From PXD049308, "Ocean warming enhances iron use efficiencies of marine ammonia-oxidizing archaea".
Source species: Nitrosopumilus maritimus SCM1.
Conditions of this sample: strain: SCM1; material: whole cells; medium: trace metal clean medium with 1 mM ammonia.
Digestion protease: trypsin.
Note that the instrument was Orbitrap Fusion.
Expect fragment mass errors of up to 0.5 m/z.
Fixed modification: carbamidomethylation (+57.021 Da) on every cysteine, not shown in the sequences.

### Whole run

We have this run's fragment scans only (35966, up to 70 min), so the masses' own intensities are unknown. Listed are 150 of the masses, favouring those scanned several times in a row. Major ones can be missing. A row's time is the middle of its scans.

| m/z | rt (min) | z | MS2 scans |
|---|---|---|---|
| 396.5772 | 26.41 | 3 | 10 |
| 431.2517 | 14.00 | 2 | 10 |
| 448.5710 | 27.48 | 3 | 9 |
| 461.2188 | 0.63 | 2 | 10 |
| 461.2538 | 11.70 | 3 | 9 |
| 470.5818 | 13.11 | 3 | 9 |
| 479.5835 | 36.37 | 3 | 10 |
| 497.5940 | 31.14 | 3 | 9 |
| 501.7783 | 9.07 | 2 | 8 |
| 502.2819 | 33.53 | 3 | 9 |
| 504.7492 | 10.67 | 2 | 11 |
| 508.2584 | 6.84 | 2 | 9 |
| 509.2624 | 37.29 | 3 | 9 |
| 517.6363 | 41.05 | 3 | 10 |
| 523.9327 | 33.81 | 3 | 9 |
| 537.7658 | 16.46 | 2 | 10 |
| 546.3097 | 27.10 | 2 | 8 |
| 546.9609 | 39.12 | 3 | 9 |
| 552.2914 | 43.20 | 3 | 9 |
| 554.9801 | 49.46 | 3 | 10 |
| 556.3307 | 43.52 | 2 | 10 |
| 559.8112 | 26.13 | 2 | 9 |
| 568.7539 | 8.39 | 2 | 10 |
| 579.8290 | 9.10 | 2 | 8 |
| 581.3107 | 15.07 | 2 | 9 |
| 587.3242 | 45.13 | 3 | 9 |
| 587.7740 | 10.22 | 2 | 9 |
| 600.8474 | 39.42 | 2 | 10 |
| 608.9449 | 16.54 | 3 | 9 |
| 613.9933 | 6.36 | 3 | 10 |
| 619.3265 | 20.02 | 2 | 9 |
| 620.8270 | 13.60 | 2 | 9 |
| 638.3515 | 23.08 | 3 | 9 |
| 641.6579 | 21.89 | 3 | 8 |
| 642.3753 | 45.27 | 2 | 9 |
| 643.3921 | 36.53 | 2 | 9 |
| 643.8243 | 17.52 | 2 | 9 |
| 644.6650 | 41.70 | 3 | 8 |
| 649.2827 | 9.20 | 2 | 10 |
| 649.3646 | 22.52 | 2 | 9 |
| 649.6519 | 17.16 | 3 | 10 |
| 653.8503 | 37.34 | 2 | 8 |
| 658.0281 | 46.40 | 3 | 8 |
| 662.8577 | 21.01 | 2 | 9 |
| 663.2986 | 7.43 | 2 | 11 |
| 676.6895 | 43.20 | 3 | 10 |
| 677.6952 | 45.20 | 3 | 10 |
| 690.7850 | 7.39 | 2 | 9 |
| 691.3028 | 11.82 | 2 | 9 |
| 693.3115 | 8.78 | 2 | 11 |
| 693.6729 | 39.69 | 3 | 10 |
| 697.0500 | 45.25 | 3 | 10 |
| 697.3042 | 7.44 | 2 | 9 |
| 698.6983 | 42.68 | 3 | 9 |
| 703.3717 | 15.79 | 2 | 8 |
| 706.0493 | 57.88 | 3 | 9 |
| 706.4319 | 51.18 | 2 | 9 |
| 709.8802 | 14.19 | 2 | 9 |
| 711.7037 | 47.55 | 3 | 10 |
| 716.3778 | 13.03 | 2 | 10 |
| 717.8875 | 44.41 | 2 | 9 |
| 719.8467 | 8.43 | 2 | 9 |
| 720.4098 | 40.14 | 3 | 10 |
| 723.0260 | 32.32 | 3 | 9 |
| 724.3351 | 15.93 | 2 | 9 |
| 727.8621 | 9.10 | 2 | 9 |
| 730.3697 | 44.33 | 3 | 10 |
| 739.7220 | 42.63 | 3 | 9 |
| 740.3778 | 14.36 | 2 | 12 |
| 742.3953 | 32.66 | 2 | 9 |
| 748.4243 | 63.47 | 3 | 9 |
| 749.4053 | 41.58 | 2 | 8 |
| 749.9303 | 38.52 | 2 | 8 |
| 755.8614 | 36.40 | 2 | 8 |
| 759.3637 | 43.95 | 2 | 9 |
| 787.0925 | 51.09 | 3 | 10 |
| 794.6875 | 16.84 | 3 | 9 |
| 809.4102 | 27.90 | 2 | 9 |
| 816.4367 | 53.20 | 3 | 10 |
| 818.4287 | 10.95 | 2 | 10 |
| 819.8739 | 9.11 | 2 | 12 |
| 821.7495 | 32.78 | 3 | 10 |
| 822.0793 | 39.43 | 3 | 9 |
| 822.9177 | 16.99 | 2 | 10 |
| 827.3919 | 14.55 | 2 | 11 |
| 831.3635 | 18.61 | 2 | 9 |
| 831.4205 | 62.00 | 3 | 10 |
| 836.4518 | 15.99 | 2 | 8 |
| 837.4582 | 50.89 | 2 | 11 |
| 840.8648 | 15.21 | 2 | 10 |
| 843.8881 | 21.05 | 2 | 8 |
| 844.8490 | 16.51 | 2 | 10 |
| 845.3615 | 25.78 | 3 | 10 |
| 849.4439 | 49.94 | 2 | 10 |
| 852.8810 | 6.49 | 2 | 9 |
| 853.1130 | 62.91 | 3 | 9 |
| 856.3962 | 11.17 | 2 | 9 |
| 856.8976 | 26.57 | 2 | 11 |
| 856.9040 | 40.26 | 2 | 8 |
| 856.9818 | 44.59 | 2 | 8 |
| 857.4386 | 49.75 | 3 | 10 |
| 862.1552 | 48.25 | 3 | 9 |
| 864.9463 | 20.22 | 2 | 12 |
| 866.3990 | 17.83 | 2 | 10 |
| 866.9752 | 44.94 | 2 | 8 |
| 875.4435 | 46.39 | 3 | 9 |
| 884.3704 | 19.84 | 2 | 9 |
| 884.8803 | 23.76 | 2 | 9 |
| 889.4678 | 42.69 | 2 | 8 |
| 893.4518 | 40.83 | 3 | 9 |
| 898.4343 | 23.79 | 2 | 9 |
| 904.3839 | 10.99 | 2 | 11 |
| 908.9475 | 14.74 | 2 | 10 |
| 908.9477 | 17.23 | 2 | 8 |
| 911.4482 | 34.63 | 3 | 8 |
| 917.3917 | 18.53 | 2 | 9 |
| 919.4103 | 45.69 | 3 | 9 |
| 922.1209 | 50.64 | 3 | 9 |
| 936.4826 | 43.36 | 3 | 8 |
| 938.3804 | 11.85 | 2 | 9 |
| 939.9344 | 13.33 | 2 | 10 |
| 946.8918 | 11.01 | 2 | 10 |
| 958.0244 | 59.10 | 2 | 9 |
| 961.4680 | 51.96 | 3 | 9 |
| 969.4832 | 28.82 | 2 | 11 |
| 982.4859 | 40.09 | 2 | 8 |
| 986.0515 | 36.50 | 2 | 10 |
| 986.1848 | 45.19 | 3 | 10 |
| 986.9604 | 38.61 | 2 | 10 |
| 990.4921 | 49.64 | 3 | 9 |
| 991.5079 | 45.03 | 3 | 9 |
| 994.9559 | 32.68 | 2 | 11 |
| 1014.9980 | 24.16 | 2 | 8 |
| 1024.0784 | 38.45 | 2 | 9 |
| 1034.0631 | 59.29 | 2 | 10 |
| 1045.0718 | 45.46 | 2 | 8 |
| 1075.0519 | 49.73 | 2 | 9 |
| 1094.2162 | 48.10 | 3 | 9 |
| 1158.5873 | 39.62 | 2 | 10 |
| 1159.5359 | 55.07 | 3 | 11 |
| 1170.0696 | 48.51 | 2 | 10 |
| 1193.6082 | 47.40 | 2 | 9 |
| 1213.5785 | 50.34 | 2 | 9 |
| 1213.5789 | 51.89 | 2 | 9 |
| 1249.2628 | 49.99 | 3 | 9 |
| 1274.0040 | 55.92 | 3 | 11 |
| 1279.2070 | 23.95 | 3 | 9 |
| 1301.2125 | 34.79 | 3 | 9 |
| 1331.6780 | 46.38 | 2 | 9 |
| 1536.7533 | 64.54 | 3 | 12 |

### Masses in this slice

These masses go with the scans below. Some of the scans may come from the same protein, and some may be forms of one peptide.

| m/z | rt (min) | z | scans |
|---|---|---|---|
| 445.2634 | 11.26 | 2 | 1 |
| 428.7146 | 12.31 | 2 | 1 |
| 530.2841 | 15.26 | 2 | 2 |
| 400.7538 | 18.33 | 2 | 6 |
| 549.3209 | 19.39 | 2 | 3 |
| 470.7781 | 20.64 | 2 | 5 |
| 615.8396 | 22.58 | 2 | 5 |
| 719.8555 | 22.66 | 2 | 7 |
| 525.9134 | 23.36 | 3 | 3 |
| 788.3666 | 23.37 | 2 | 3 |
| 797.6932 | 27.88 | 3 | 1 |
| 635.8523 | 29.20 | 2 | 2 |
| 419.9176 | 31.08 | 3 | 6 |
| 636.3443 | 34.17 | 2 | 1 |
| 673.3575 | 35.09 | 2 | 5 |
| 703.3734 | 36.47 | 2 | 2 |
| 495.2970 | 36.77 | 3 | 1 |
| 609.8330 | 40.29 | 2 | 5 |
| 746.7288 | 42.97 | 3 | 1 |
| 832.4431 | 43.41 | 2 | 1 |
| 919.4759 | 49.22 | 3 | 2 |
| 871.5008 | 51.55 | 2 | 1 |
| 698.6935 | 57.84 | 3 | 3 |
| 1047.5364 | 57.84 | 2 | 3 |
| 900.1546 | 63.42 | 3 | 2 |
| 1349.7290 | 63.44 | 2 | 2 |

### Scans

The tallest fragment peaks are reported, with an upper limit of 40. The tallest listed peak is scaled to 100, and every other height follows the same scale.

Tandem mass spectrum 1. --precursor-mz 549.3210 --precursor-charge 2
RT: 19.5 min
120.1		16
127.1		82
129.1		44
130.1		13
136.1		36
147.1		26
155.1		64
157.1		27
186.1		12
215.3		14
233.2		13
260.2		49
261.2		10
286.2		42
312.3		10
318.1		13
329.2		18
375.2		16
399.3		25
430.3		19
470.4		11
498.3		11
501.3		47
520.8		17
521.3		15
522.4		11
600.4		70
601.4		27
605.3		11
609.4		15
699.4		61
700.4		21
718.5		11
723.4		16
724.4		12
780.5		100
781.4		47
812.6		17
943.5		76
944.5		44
First choice: GVEIVVATPGR, 99%
Protein: DEAD/DEAH box helicase domain protein (Nmar_1182, A9A5S3)
Annotation: 329.2 (y3), 430.3 (y4), 501.3 (y5), 600.4 (y6), 699.4 (y7), 812.6 (y8), 520.8 (y10^2), 157.1 (b2), 286.2 (b3), 399.3 (b4), 498.3 (b5), 312.3 (y3-17), 129.1 (a2), 470.4 (a5), 601.4 (y6 isotope), 700.4 (y7 isotope)

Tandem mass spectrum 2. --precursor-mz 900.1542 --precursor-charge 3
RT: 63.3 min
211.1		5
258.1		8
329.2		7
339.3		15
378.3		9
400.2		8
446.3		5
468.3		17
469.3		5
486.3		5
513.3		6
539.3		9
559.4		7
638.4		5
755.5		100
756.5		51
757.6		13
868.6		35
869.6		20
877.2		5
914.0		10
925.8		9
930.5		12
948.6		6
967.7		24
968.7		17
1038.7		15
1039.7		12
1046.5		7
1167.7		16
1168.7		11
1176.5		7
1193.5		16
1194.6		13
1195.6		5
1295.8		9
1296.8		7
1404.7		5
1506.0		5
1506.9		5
First choice: GLNDLGFEEAFPIQEAVIPVLLTGR, 99%
Protein: DEAD/DEAH box helicase domain protein (Nmar_1182, A9A5S3)
Annotation: 446.3 (y4), 559.4 (y5), 755.5 (y7), 378.3 (y7^2), 868.6 (y8), 967.7 (y9), 1038.7 (y10), 1167.7 (y11), 1295.8 (y12), 1506.0 (y14), 400.2 (b4), 513.3 (b5), 1046.5 (b10), 1193.5 (b11), 1176.5 (b11-17), 756.5 (y7 isotope), 869.6 (y8 isotope), 968.7 (y9 isotope), 1039.7 (y10 isotope), 1168.7 (y11 isotope), 1194.6 (b11 isotope), 1296.8 (y12 isotope), 1506.9 (y14 isotope)

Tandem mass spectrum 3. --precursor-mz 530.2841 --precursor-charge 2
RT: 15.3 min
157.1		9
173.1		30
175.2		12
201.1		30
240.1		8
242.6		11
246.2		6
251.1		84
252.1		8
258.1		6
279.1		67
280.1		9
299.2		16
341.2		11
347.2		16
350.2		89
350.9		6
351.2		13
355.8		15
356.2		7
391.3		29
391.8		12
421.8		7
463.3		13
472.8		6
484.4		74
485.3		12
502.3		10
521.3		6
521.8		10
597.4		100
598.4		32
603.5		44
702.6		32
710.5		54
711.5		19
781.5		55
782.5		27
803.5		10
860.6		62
First choice: DYAILHTAR, 99%
Protein: Large ribosomal subunit protein uL6 (rpl6, A9A5H9)
Annotation: 175.2 (y1), 246.2 (y2), 347.2 (y3), 484.4 (y4), 242.6 (y4^2), 597.4 (y5), 299.2 (y5^2), 710.5 (y6), 355.8 (y6^2), 781.5 (y7), 391.3 (y7^2), 472.8 (y8^2), 279.1 (b2), 350.2 (b3), 463.3 (b4), 157.1 (y1-18), 251.1 (a2), 521.3 (p-18^2), 485.3 (y4 isotope), 598.4 (y5 isotope), 711.5 (y6 isotope), 782.5 (y7 isotope)

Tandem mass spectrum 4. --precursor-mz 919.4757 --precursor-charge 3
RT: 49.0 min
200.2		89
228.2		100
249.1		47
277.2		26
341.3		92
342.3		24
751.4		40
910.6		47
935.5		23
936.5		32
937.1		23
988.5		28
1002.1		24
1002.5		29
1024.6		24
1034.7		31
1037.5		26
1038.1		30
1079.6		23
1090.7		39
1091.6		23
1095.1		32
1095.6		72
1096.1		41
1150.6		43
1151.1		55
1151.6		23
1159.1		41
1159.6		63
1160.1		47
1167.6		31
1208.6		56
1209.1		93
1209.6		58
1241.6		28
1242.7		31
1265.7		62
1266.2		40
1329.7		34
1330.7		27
First choice: NILVQDAMNDTIVSHAVEYGQILGR, 90%
Protein: UPF0284 protein Nmar_0322 (Nmar_0322, A9A434)
Annotation: 935.5 (y8), 1034.7 (y9), 1242.7 (y11), 1329.7 (y12), 936.5 (y17^2), 1002.1 (y18^2), 1037.5 (y19^2), 1095.1 (y20^2), 1159.1 (y21^2), 1208.6 (y22^2), 228.2 (b2), 341.3 (b3), 200.2 (a2), 1330.7 (y12 isotope)

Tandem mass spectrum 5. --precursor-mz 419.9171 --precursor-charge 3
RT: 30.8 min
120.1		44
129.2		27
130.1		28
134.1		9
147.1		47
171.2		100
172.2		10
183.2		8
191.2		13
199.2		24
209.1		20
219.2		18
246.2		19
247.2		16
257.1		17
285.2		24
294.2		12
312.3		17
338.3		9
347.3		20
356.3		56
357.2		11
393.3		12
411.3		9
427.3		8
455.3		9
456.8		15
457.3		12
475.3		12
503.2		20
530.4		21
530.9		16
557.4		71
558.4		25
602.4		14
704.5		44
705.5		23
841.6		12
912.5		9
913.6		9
First choice: VVFAHFPITVK, 99%
Protein: Large ribosomal subunit protein uL6 (rpl6, A9A5H9)
Annotation: 147.1 (y1), 246.2 (y2), 347.3 (y3), 557.4 (y5), 704.5 (y6), 841.6 (y7), 912.5 (y8), 530.4 (y9^2), 199.2 (b2), 129.2 (y1-18), 130.1 (y1-17), 171.2 (a2), 120.1 (imm. F), 558.4 (y5 isotope), 705.5 (y6 isotope)

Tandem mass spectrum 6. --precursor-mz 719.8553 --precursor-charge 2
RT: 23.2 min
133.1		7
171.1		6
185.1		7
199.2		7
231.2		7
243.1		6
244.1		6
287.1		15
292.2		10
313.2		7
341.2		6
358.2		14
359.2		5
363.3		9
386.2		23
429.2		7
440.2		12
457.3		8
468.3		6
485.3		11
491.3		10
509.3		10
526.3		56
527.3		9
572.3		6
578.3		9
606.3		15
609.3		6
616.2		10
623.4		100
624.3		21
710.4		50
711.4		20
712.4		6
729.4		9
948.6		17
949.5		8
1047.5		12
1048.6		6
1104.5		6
First choice: GDNVVMISPPPAQN, 99%
Protein: Putative snRNP Sm-like protein (Nmar_0221, A9A2Y9)
Annotation: 133.1 (y1), 429.2 (y4), 526.3 (y5), 623.4 (y6), 710.4 (y7), 287.1 (b3), 386.2 (b4), 485.3 (b5), 616.2 (b6), 729.4 (b7), 243.1 (y2-18), 244.1 (y2-17), 509.3 (y5-17), 606.3 (y6-17), 468.3 (b5-17), 358.2 (a4), 457.3 (a5), 527.3 (y5 isotope), 624.3 (y6 isotope)

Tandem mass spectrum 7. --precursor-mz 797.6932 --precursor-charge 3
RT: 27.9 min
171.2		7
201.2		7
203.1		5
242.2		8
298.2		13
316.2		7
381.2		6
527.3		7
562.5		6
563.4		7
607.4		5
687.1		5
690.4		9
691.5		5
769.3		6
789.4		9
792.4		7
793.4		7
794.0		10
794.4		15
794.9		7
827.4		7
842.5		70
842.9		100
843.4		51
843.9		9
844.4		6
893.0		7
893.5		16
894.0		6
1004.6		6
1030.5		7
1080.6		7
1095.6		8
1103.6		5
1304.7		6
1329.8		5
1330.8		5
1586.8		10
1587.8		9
First choice: DSIQYTPPADAEYLHYGYCK, 90%
Protein: UPF0284 protein Nmar_0322 (Nmar_0322, A9A434)
Annotation: 527.3 (y4), 690.4 (y5), 827.4 (y6), 1103.6 (y8), 1586.8 (y13), 794.0 (y13^2), 842.5 (y14^2), 893.0 (y15^2), 203.1 (b2), 316.2 (b3), 607.4 (b5), 298.2 (b3-18), 1587.8 (y13 isotope)

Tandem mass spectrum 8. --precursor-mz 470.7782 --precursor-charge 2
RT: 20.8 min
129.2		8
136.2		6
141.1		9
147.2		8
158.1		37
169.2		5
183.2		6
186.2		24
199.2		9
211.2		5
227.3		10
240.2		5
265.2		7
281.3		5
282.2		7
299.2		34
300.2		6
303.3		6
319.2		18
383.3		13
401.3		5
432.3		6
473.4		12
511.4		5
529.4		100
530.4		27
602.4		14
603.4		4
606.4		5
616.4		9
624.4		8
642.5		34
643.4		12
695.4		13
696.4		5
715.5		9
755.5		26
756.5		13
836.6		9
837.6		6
First choice: NALIPIGDK, 99%
Protein: Uncharacterized protein (Nmar_1397, A9A3N1)
Annotation: 147.2 (y1), 319.2 (y3), 432.3 (y4), 529.4 (y5), 265.2 (y5^2), 642.5 (y6), 755.5 (y7), 186.2 (b2), 299.2 (b3), 129.2 (y1-18), 511.4 (y5-18), 624.4 (y6-18), 169.2 (b2-17), 281.3 (b3-18), 282.2 (b3-17), 158.1 (a2), 530.4 (y5 isotope), 643.4 (y6 isotope), 756.5 (y7 isotope)

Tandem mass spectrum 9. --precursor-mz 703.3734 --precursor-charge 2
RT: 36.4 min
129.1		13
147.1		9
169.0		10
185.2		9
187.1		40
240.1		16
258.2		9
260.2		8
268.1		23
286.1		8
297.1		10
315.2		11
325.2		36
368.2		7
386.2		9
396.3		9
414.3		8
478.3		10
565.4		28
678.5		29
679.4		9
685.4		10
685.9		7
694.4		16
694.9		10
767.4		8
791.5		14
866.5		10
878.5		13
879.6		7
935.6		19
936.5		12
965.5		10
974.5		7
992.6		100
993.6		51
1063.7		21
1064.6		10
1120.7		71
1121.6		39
First choice: EGVGAGGSIISSMLK, 99%
Protein: UPF0284 protein Nmar_0322 (Nmar_0322, A9A434)
Annotation: 147.1 (y1), 260.2 (y2), 478.3 (y4), 565.4 (y5), 678.5 (y6), 791.5 (y7), 878.5 (y8), 935.6 (y9), 992.6 (y10), 1063.7 (y11), 1120.7 (y12), 187.1 (b2), 286.1 (b3), 414.3 (b5), 129.1 (y1-18), 974.5 (y10-18), 169.0 (b2-18), 268.1 (b3-18), 325.2 (b4-18), 396.3 (b5-18), 258.2 (a3), 315.2 (a4), 386.2 (a5), 694.4 (p-18^2), 679.4 (y6 isotope), 879.6 (y8 isotope), 936.5 (y9 isotope), 993.6 (y10 isotope), 1064.6 (y11 isotope), 1121.6 (y12 isotope)

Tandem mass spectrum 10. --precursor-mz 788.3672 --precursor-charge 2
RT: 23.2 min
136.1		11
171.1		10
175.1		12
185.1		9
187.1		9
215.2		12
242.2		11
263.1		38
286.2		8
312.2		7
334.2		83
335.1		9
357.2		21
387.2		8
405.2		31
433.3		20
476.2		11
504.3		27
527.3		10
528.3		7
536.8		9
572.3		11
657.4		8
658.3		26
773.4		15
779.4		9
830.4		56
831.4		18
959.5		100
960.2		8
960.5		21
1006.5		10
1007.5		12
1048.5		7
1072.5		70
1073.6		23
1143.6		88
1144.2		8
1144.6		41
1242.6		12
First choice: FDAVAIEGDMSQHR, 99%
Protein: DEAD/DEAH box helicase domain protein (Nmar_1182, A9A5S3)
Annotation: 175.1 (y1), 312.2 (y2), 527.3 (y4), 658.3 (y5), 773.4 (y6), 830.4 (y7), 959.5 (y8), 1072.5 (y9), 536.8 (y9^2), 1143.6 (y10), 572.3 (y10^2), 1242.6 (y11), 657.4 (y12^2), 263.1 (b2), 334.2 (b3), 433.3 (b4), 504.3 (b5), 405.2 (a4), 476.2 (a5), 779.4 (p-18^2), 831.4 (y7 isotope), 1073.6 (y9 isotope)

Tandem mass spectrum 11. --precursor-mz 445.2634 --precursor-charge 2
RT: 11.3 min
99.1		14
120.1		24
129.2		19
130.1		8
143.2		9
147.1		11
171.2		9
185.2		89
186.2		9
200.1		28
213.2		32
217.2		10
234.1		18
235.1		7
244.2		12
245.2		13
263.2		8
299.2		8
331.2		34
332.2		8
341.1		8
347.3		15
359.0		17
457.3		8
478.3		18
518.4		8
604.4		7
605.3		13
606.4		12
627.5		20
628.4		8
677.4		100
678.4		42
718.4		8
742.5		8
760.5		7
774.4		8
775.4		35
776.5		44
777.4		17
First choice: IVAQMISK, 99%
Protein: Uncharacterized protein (Nmar_1397, A9A3N1)
Annotation: 147.1 (y1), 234.1 (y2), 347.3 (y3), 478.3 (y4), 606.4 (y5), 677.4 (y6), 776.5 (y7), 213.2 (b2), 129.2 (y1-18), 217.2 (y2-17), 185.2 (a2), 678.4 (y6 isotope), 777.4 (y7 isotope)

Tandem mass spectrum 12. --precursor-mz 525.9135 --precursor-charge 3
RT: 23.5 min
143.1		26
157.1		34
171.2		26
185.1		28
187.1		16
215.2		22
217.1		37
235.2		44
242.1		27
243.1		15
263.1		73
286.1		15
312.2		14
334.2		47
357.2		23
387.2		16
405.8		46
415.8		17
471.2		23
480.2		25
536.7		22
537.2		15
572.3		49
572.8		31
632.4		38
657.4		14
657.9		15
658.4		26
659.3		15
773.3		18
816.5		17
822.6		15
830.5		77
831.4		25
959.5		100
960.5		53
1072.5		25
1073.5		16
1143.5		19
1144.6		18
Same neutral mass as scan 10, in a different charge state and at about the same time. Shared peaks include scan 10's y6, y7, y8, y9, y9^2, y10, y10^2 and y12^2.
First choice: FDAVAIEGDMSQHR, 99%
Protein: DEAD/DEAH box helicase domain protein (Nmar_1182, A9A5S3)
Annotation: 312.2 (y2), 658.4 (y5), 773.3 (y6), 387.2 (y6^2), 830.5 (y7), 415.8 (y7^2), 959.5 (y8), 480.2 (y8^2), 1072.5 (y9), 536.7 (y9^2), 1143.5 (y10), 572.3 (y10^2), 657.4 (y12^2), 263.1 (b2), 334.2 (b3), 217.1 (b4^2), 157.1 (y1-18), 235.2 (a2), 471.2 (y8-18^2 or y13-18^3), 831.4 (y7 isotope), 960.5 (y8 isotope), 1073.5 (y9 isotope)

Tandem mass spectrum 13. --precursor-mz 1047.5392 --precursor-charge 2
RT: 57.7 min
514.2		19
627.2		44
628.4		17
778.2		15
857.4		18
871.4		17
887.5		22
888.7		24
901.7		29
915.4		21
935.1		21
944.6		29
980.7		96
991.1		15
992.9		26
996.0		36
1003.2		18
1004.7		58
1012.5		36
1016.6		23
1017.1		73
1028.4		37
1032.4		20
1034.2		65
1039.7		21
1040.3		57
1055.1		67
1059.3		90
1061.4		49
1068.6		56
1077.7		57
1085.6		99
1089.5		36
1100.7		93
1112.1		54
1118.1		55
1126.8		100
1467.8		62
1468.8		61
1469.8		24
First choice: IGDPMIPFVAGMLSSASSVSK, 60%
Protein: UPF0284 protein Nmar_0322 (Nmar_0322, A9A434), if the peptide is right
Annotation: 1467.8 (y15), 991.1 (y20^2), 514.2 (b5), 627.2 (b6), 871.4 (b8), 628.4 (b6 isotope), 1468.8 (y15 isotope)

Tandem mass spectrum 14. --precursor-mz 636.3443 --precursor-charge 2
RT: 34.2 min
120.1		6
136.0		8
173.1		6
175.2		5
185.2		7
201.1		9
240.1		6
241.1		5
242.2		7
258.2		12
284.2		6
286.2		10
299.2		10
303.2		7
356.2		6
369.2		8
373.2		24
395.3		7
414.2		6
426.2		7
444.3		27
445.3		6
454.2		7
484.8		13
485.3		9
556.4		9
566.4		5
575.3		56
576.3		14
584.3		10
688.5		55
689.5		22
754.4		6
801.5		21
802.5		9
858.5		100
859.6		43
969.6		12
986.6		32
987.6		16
First choice: N[Deamidated]GIQGLIMAPTR, 98%
Protein: DEAD/DEAH box helicase domain protein (Nmar_1182, A9A5S3)
Annotation: 175.2 (y1), 373.2 (y3), 444.3 (y4), 575.3 (y5), 688.5 (y6), 801.5 (y7), 858.5 (y8), 986.6 (y9), 173.1 (b2), 286.2 (b3), 414.2 (b4), 584.3 (b6), 356.2 (y3-17), 426.2 (y4-18), 969.6 (y9-17), 484.8 (y9-18^2), 454.2 (b5-17), 566.4 (b6-18), 556.4 (a6), 258.2 (a3 or y2-18), 445.3 (y4 isotope), 576.3 (y5 isotope), 689.5 (y6 isotope), 802.5 (y7 isotope), 859.6 (y8 isotope), 987.6 (y9 isotope)

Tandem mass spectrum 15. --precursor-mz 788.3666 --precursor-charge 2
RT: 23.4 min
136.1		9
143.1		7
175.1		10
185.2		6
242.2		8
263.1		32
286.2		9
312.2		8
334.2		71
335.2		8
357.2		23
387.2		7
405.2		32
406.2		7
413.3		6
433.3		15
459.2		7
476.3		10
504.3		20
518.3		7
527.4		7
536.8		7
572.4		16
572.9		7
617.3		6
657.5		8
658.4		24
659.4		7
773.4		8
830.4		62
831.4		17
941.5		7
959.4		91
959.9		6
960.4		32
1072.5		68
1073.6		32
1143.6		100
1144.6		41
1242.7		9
The same neutral mass as scan 12, in a different charge state and at about the same time. Recurring here: scan 12's y6, y7, y8, y9, y9^2, y10, y10^2 and y12^2.
First choice: FDAVAIEGDMSQHR, 99%
Protein: DEAD/DEAH box helicase domain protein (Nmar_1182, A9A5S3)
Annotation: 175.1 (y1), 312.2 (y2), 527.4 (y4), 658.4 (y5), 773.4 (y6), 830.4 (y7), 959.4 (y8), 1072.5 (y9), 536.8 (y9^2), 1143.6 (y10), 572.4 (y10^2), 1242.7 (y11), 657.5 (y12^2), 263.1 (b2), 334.2 (b3), 433.3 (b4), 504.3 (b5), 617.3 (b6), 941.5 (y8-18), 405.2 (a4), 476.3 (a5), 659.4 (y5 isotope), 831.4 (y7 isotope), 1073.6 (y9 isotope), 1144.6 (y10 isotope)

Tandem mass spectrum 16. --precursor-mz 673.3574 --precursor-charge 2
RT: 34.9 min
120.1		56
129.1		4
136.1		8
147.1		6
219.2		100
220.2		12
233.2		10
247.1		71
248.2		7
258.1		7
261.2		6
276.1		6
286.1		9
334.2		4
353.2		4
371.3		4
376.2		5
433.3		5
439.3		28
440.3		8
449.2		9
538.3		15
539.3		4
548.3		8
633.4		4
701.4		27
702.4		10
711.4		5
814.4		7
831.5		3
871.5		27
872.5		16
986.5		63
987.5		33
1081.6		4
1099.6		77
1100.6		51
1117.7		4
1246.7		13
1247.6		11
First choice: VFLDGIYVYEK, 99%
Protein: Large ribosomal subunit protein uL6 (rpl6, A9A5H9)
Annotation: 147.1 (y1), 276.1 (y2), 439.3 (y3), 538.3 (y4), 701.4 (y5), 814.4 (y6), 871.5 (y7), 986.5 (y8), 1099.6 (y9), 1246.7 (y10), 247.1 (b2), 129.1 (y1-18), 258.1 (y2-18), 1081.6 (y9-18), 219.2 (a2), 120.1 (imm. F), 136.1 (imm. Y), 440.3 (y3 isotope), 539.3 (y4 isotope), 702.4 (y5 isotope), 872.5 (y7 isotope), 987.5 (y8 isotope), 1100.6 (y9 isotope), 1247.6 (y10 isotope)

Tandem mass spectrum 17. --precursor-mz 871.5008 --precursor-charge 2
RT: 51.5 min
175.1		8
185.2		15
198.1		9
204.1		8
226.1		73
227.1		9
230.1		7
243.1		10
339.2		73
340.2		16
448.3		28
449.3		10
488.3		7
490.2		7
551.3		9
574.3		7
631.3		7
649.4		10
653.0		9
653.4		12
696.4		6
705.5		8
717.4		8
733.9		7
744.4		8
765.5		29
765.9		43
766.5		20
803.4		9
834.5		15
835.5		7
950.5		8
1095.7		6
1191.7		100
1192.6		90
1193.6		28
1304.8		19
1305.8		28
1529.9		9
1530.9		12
First choice: IVPQLPFIESGLPFGK, 90%
Protein: UPF0284 protein Nmar_0322 (Nmar_0322, A9A434)
Annotation: 204.1 (y2), 448.3 (y4), 705.5 (y7), 834.5 (y8), 1191.7 (y11), 1304.8 (y12), 653.0 (y12^2), 1529.9 (y14), 765.5 (y14^2), 551.3 (b5), 631.3 (b6-17), 185.2 (a2), 449.3 (y4 isotope), 835.5 (y8 isotope), 1192.6 (y11 isotope)

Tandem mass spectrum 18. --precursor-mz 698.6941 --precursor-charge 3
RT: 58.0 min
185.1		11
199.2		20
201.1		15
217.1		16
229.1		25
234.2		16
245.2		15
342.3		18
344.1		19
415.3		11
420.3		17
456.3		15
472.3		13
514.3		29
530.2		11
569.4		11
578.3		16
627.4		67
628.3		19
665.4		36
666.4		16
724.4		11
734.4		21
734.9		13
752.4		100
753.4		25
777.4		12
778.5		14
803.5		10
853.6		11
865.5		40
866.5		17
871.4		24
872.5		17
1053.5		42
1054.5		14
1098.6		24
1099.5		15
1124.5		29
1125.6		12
First choice: IGDPMIPFVAGMLSSASSVSK, 99%
Protein: UPF0284 protein Nmar_0322 (Nmar_0322, A9A434)
Annotation: 234.2 (y2), 420.3 (y4), 578.3 (y6), 665.4 (y7), 752.4 (y8), 865.5 (y9), 1053.5 (y11), 1124.5 (y12), 514.3 (b5), 627.4 (b6), 724.4 (b7), 871.4 (b8), 1098.6 (b11), 217.1 (y2-17), 734.4 (y15^2 or y8-18), 628.3 (b6 isotope), 666.4 (y7 isotope), 753.4 (y8 isotope), 866.5 (y9 isotope), 872.5 (b8 isotope), 1054.5 (y11 isotope), 1099.5 (b11 isotope), 1125.6 (y12 isotope)

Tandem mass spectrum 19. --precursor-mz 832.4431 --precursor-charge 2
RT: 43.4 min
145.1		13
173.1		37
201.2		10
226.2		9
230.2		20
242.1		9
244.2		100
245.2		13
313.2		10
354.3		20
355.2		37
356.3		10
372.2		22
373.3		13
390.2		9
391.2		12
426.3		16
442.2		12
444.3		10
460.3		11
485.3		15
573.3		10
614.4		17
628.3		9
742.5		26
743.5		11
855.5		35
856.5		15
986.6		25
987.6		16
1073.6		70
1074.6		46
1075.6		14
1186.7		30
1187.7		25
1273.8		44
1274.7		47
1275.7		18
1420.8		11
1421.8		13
First choice: TAAFSLSMLQEIQPK, 99%
Protein: DEAD/DEAH box helicase domain protein (Nmar_1182, A9A5S3)
Annotation: 372.2 (y3), 485.3 (y4), 614.4 (y5), 742.5 (y6), 855.5 (y7), 986.6 (y8), 1073.6 (y9), 1186.7 (y10), 1273.8 (y11), 173.1 (b2), 391.2 (b4), 354.3 (y3-18), 355.2 (y3-17), 460.3 (b5-18), 573.3 (b6-18), 1274.7 (b12-18), 145.1 (a2), 226.2 (y2-18 or b3-18), 244.2 (y2 or b3), 1420.8 (y12 or b13), 356.3 (y3-17 isotope), 743.5 (y6 isotope), 856.5 (y7 isotope), 987.6 (y8 isotope), 1074.6 (y9 isotope), 1187.7 (y10 isotope)

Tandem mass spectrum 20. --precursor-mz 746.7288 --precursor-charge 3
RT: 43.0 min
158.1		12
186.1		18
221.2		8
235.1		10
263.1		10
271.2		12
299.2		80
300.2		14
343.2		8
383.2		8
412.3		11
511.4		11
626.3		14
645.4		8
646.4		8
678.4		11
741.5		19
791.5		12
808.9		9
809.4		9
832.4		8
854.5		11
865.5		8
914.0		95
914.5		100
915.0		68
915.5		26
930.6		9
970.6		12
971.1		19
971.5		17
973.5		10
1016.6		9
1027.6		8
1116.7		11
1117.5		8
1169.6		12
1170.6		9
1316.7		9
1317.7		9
Compared with scan 8, this peptide measures about 1297.62 Da heavier. Recurring here: that scan's b2 and b3. Moved by the same mass, divided by the ion's charge: that scan's y5^2 to 914.0 (y17^2 here).
First choice: NALIPIGDKFSEVIDTAGSYK, 99%
Protein: Uncharacterized protein (Nmar_1397, A9A3N1)
Annotation: 263.1 (y5^2), 626.3 (y6), 854.5 (y8), 1169.6 (y11), 1316.7 (y12), 808.9 (y15^2), 865.5 (y16^2), 914.0 (y17^2), 970.6 (y18^2), 186.1 (b2), 299.2 (b3), 412.3 (b4), 158.1 (a2), 271.2 (a3), 1170.6 (y11 isotope)

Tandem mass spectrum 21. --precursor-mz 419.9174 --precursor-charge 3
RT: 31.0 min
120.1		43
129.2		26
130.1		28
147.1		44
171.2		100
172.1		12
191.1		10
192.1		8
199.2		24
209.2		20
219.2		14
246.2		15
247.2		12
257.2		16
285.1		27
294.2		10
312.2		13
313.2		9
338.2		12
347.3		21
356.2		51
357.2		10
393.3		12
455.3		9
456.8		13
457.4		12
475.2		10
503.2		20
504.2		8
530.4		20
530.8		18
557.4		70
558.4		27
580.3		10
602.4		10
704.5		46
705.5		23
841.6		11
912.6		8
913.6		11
Same precursor as scan 5 and at about the same time. The peaks in common include that scan's y1, y2, y3, y5, y6, y7, y8 and y9^2.
First choice: VVFAHFPITVK, 99%
Protein: Large ribosomal subunit protein uL6 (rpl6, A9A5H9)
Annotation: 147.1 (y1), 246.2 (y2), 347.3 (y3), 557.4 (y5), 704.5 (y6), 841.6 (y7), 912.6 (y8), 530.4 (y9^2), 199.2 (b2), 209.2 (b4^2), 129.2 (y1-18), 130.1 (y1-17), 171.2 (a2), 120.1 (imm. F), 558.4 (y5 isotope), 705.5 (y6 isotope)

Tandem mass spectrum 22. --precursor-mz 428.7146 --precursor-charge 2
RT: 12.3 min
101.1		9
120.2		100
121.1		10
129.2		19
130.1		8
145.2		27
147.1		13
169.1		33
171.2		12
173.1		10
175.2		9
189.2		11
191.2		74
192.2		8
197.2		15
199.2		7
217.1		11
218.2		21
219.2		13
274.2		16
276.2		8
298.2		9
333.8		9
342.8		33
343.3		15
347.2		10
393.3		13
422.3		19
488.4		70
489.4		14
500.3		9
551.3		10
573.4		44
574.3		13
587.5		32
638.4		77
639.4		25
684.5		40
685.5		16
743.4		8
First choice: AFSEGFAK, 99%
Protein: UPF0284 protein Nmar_0322 (Nmar_0322, A9A434)
Annotation: 147.1 (y1), 218.2 (y2), 422.3 (y4), 551.3 (y5), 276.2 (y5^2), 638.4 (y6), 393.3 (y7^2), 129.2 (y1-18), 347.2 (y3-18), 191.2 (a2), 120.2 (imm. F)

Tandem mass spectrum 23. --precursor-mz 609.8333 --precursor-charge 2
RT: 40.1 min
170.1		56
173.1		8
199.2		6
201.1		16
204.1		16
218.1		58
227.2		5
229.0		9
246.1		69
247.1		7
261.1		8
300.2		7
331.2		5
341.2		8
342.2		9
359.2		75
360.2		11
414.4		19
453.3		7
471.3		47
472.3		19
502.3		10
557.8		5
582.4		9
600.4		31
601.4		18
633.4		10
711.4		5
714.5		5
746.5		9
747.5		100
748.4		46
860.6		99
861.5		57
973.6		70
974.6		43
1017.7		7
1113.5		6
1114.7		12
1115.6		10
First choice: NMLLFEGPLGK, 99%
Protein: Large ribosomal subunit protein uL6 (rpl6, A9A5H9)
Annotation: 204.1 (y2), 414.4 (y4), 471.3 (y5), 600.4 (y6), 747.5 (y7), 860.6 (y8), 973.6 (y9), 246.1 (b2), 359.2 (b3), 472.3 (b4), 300.2 (y3-17), 453.3 (y5-18), 582.4 (y6-18), 229.0 (b2-17), 341.2 (b3-18), 342.2 (b3-17), 218.1 (a2), 331.2 (a3), 360.2 (b3 isotope), 861.5 (y8 isotope), 974.6 (y9 isotope)

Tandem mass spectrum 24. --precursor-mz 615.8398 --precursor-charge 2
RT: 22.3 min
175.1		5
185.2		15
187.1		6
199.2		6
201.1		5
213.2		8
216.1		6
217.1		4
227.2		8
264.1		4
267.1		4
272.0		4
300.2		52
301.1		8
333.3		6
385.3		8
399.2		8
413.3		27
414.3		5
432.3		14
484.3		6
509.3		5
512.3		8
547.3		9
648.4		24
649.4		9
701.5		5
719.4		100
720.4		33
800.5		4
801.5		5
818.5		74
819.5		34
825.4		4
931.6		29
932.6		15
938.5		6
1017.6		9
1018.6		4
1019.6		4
First choice: ADILVATDVASR, 99%
Protein: DEAD/DEAH box helicase domain protein (Nmar_1182, A9A5S3)
Annotation: 175.1 (y1), 333.3 (y3), 432.3 (y4), 547.3 (y5), 648.4 (y6), 719.4 (y7), 818.5 (y8), 931.6 (y9), 187.1 (b2), 300.2 (b3), 413.3 (b4), 512.3 (b5), 701.5 (y7-18), 800.5 (y8-18), 801.5 (y8-17), 385.3 (a4), 484.3 (a5), 649.4 (y6 isotope), 720.4 (y7 isotope), 819.5 (y8 isotope), 932.6 (y9 isotope)

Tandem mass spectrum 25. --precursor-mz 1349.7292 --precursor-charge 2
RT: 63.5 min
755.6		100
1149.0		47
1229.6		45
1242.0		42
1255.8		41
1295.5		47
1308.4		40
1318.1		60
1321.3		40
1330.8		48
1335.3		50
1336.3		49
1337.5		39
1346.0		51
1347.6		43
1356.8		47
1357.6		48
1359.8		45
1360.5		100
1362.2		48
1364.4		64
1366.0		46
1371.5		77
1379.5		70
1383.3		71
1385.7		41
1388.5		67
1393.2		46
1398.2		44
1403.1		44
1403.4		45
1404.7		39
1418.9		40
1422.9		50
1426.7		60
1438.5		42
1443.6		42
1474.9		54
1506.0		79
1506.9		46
The same neutral mass as scan 2, at another charge and at about the same time. Recurring here: scan 2's y7, y12 and y14.
First choice: GLNDLGFEEAFPIQEAVIPVLLTGR, 60%
Protein: DEAD/DEAH box helicase domain protein (Nmar_1182, A9A5S3), if the peptide is right
Annotation: 755.6 (y7), 1295.5 (y12), 1506.0 (y14), 1321.3 (y24^2), 1506.9 (y14 isotope)

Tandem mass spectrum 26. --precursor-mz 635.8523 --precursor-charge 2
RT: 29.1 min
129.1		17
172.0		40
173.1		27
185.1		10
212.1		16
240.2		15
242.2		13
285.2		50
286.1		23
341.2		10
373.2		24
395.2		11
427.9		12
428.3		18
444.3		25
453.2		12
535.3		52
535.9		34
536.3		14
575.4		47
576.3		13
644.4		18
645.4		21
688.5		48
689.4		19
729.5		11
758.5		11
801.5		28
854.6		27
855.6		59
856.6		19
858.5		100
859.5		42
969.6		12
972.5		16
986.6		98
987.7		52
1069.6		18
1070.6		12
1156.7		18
Relative to scan 14, this peptide measures about 0.98 Da lighter. The peaks in common include that scan's y3, y4, y5, y6, y7, y8 and y9.
First choice: NGIQGLIMAPTR, 99%
Protein: DEAD/DEAH box helicase domain protein (Nmar_1182, A9A5S3)
Annotation: 373.2 (y3), 444.3 (y4), 575.4 (y5), 688.5 (y6), 801.5 (y7), 858.5 (y8), 986.6 (y9), 1156.7 (y11), 172.0 (b2), 285.2 (b3), 969.6 (y9-17), 395.2 (b4-18), 453.2 (b5-17), 576.3 (y5 isotope), 689.4 (y6 isotope), 859.5 (y8 isotope), 987.7 (y9 isotope)

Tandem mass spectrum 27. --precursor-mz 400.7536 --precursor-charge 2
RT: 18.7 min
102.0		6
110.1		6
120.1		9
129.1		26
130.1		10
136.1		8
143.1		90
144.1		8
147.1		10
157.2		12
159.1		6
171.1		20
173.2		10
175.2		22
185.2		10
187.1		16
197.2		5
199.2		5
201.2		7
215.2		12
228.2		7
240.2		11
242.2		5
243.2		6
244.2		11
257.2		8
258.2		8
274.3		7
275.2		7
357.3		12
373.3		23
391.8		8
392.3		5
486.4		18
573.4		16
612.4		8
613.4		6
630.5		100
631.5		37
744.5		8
First choice: GLGSIVVR, 99%
Protein: Putative snRNP Sm-like protein (Nmar_0221, A9A2Y9)
Annotation: 175.2 (y1), 274.3 (y2), 373.3 (y3), 486.4 (y4), 573.4 (y5), 630.5 (y6), 171.1 (b2), 228.2 (b3), 157.2 (y1-18), 257.2 (y2-17), 612.4 (y6-18), 143.1 (a2), 391.8 (p-18^2), 631.5 (y6 isotope)

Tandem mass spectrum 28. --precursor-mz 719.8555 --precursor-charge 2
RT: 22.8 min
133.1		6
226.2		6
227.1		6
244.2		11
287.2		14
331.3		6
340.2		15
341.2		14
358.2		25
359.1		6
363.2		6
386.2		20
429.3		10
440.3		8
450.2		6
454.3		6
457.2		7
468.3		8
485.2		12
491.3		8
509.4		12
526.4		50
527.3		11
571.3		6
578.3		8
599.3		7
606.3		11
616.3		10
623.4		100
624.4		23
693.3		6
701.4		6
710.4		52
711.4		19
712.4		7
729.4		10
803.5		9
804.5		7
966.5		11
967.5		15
The same precursor as scan 6 and at about the same time. Shared peaks include that scan's b5, b6, b7, y1, y4, y5, y6 and y7.
First choice: GDNVVMISPPPAQN, 90%; alternatively GDNVVMISPPAPQN, 10%
These differ by one swap of neighbours.
Protein: Putative snRNP Sm-like protein (Nmar_0221, A9A2Y9)
Annotation under the best match: 133.1 (y1), 429.3 (y4), 526.4 (y5), 623.4 (y6), 710.4 (y7), 287.2 (b3), 386.2 (b4), 485.2 (b5), 616.3 (b6), 729.4 (b7), 244.2 (y2-17), 509.4 (y5-17), 606.3 (y6-17), 693.3 (y7-17), 468.3 (b5-17), 599.3 (b6-17), 358.2 (a4), 457.2 (a5), 701.4 (a7), 527.3 (y5 isotope), 624.4 (y6 isotope)

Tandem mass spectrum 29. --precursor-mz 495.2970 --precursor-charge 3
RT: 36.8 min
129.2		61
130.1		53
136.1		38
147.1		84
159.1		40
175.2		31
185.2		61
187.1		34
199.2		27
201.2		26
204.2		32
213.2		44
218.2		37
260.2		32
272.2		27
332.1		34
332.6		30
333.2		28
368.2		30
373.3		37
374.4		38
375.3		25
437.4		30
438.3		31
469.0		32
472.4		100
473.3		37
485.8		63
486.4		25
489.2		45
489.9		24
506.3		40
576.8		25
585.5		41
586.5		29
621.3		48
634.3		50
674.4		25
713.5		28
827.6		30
First choice: VLDESINQIVLIK, 99%
Protein: Putative snRNP Sm-like protein (Nmar_0221, A9A2Y9)
Annotation: 147.1 (y1), 260.2 (y2), 373.3 (y3), 472.4 (y4), 585.5 (y5), 713.5 (y6), 827.6 (y7), 213.2 (b2), 129.2 (y1-18), 185.2 (a2), 473.3 (y4 isotope)

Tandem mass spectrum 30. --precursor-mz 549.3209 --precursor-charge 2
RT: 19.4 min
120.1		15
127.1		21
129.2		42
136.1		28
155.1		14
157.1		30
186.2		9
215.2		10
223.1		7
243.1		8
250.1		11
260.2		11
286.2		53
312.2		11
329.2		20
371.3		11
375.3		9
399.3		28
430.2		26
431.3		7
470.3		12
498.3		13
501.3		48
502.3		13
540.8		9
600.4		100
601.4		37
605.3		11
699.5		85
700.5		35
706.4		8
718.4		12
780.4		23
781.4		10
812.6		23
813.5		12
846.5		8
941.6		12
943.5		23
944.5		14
Same precursor as scan 1 and at about the same time. Recurring here: scan 1's b4, b5, y3, y4, y5, y6, y7 and y8.
First choice: GVEIVVATPGR, 99%
Protein: DEAD/DEAH box helicase domain protein (Nmar_1182, A9A5S3)
Annotation: 329.2 (y3), 430.2 (y4), 501.3 (y5), 600.4 (y6), 699.5 (y7), 812.6 (y8), 941.6 (y9), 157.1 (b2), 286.2 (b3), 399.3 (b4), 498.3 (b5), 215.2 (y2-17), 312.2 (y3-17), 129.2 (a2), 371.3 (a4), 470.3 (a5), 431.3 (y4 isotope), 502.3 (y5 isotope), 601.4 (y6 isotope), 700.5 (y7 isotope), 813.5 (y8 isotope)

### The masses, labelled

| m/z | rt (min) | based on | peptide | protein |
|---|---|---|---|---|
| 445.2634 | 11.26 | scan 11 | IVAQMISK | Uncharacterized protein (A9A3N1) |
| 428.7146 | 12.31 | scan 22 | AFSEGFAK | UPF0284 protein Nmar_0322 (A9A434) |
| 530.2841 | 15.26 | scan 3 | DYAILHTAR | rpl6 |
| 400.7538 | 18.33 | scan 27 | GLGSIVVR | Putative snRNP Sm-like protein (A9A2Y9) |
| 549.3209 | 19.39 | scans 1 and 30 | GVEIVVATPGR | DEAD/DEAH box helicase domain protein (A9A5S3) |
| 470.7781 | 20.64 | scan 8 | NALIPIGDK | Uncharacterized protein (A9A3N1) |
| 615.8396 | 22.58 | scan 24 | ADILVATDVASR | DEAD/DEAH box helicase domain protein (A9A5S3) |
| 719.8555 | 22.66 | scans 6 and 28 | GDNVVMISPPPAQN | Putative snRNP Sm-like protein (A9A2Y9) |
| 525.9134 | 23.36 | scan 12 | FDAVAIEGDMSQHR | DEAD/DEAH box helicase domain protein (A9A5S3) |
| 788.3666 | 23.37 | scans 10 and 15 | FDAVAIEGDMSQHR | DEAD/DEAH box helicase domain protein (A9A5S3) |
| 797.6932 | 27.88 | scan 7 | DSIQYTPPADAEYLHYGYCK | UPF0284 protein Nmar_0322 (A9A434) |
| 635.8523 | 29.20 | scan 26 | NGIQGLIMAPTR | DEAD/DEAH box helicase domain protein (A9A5S3) |
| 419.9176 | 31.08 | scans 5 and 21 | VVFAHFPITVK | rpl6 |
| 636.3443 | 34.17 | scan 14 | N[Deamidated]GIQGLIMAPTR | DEAD/DEAH box helicase domain protein (A9A5S3) |
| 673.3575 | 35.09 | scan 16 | VFLDGIYVYEK | rpl6 |
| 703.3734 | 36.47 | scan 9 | EGVGAGGSIISSMLK | UPF0284 protein Nmar_0322 (A9A434) |
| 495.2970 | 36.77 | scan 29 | VLDESINQIVLIK | Putative snRNP Sm-like protein (A9A2Y9) |
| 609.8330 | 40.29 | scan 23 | NMLLFEGPLGK | rpl6 |
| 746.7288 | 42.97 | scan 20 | NALIPIGDKFSEVIDTAGSYK | Uncharacterized protein (A9A3N1) |
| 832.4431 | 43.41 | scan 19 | TAAFSLSMLQEIQPK | DEAD/DEAH box helicase domain protein (A9A5S3) |
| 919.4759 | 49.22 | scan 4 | NILVQDAMNDTIVSHAVEYGQILGR | UPF0284 protein Nmar_0322 (A9A434) |
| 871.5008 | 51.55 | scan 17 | IVPQLPFIESGLPFGK | UPF0284 protein Nmar_0322 (A9A434) |
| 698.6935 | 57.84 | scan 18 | IGDPMIPFVAGMLSSASSVSK | UPF0284 protein Nmar_0322 (A9A434) |
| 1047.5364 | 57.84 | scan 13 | IGDPMIPFVAGMLSSASSVSK (uncertain) | UPF0284 protein Nmar_0322 (A9A434), if the peptide is right |
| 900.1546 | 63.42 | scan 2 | GLNDLGFEEAFPIQEAVIPVLLTGR | DEAD/DEAH box helicase domain protein (A9A5S3) |
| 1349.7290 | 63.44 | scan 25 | GLNDLGFEEAFPIQEAVIPVLLTGR (uncertain) | DEAD/DEAH box helicase domain protein (A9A5S3), if the peptide is right |

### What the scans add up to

- Scans 1, 2, 10, 12, 14, 15, 19, 24, 26 and 30: 6 peptides of DEAD/DEAH box helicase domain protein (Nmar_1182, A9A5S3). These scans cover residues 16-40, 53-79, 119-129, 263-276 and 289-300 of its 440 residues. Scan 25 may belong here too.
- Scans 3, 5, 16, 21 and 23: 4 peptides of Large ribosomal subunit protein uL6 (rpl6, A9A5H9). These scans cover residues 26-36, 66-74, 94-104 and 169-179 of its 185 residues.
- Scans 4, 7, 9, 17, 18 and 22: 6 peptides of UPF0284 protein Nmar_0322 (Nmar_0322, A9A434). These scans cover residues 51-70, 109-149, 219-239 and 310-332 of its 353 residues. Scan 13 may belong here too.
- Scans 6, 27, 28 and 29: 3 peptides of Putative snRNP Sm-like protein (Nmar_0221, A9A2Y9). These scans cover residues 9-21 and 57-78 of its 78 residues.
- Scans 8, 11 and 20: 3 peptides of Uncharacterized protein (Nmar_1397, A9A3N1). These scans cover residues 116-144 of its 158 residues.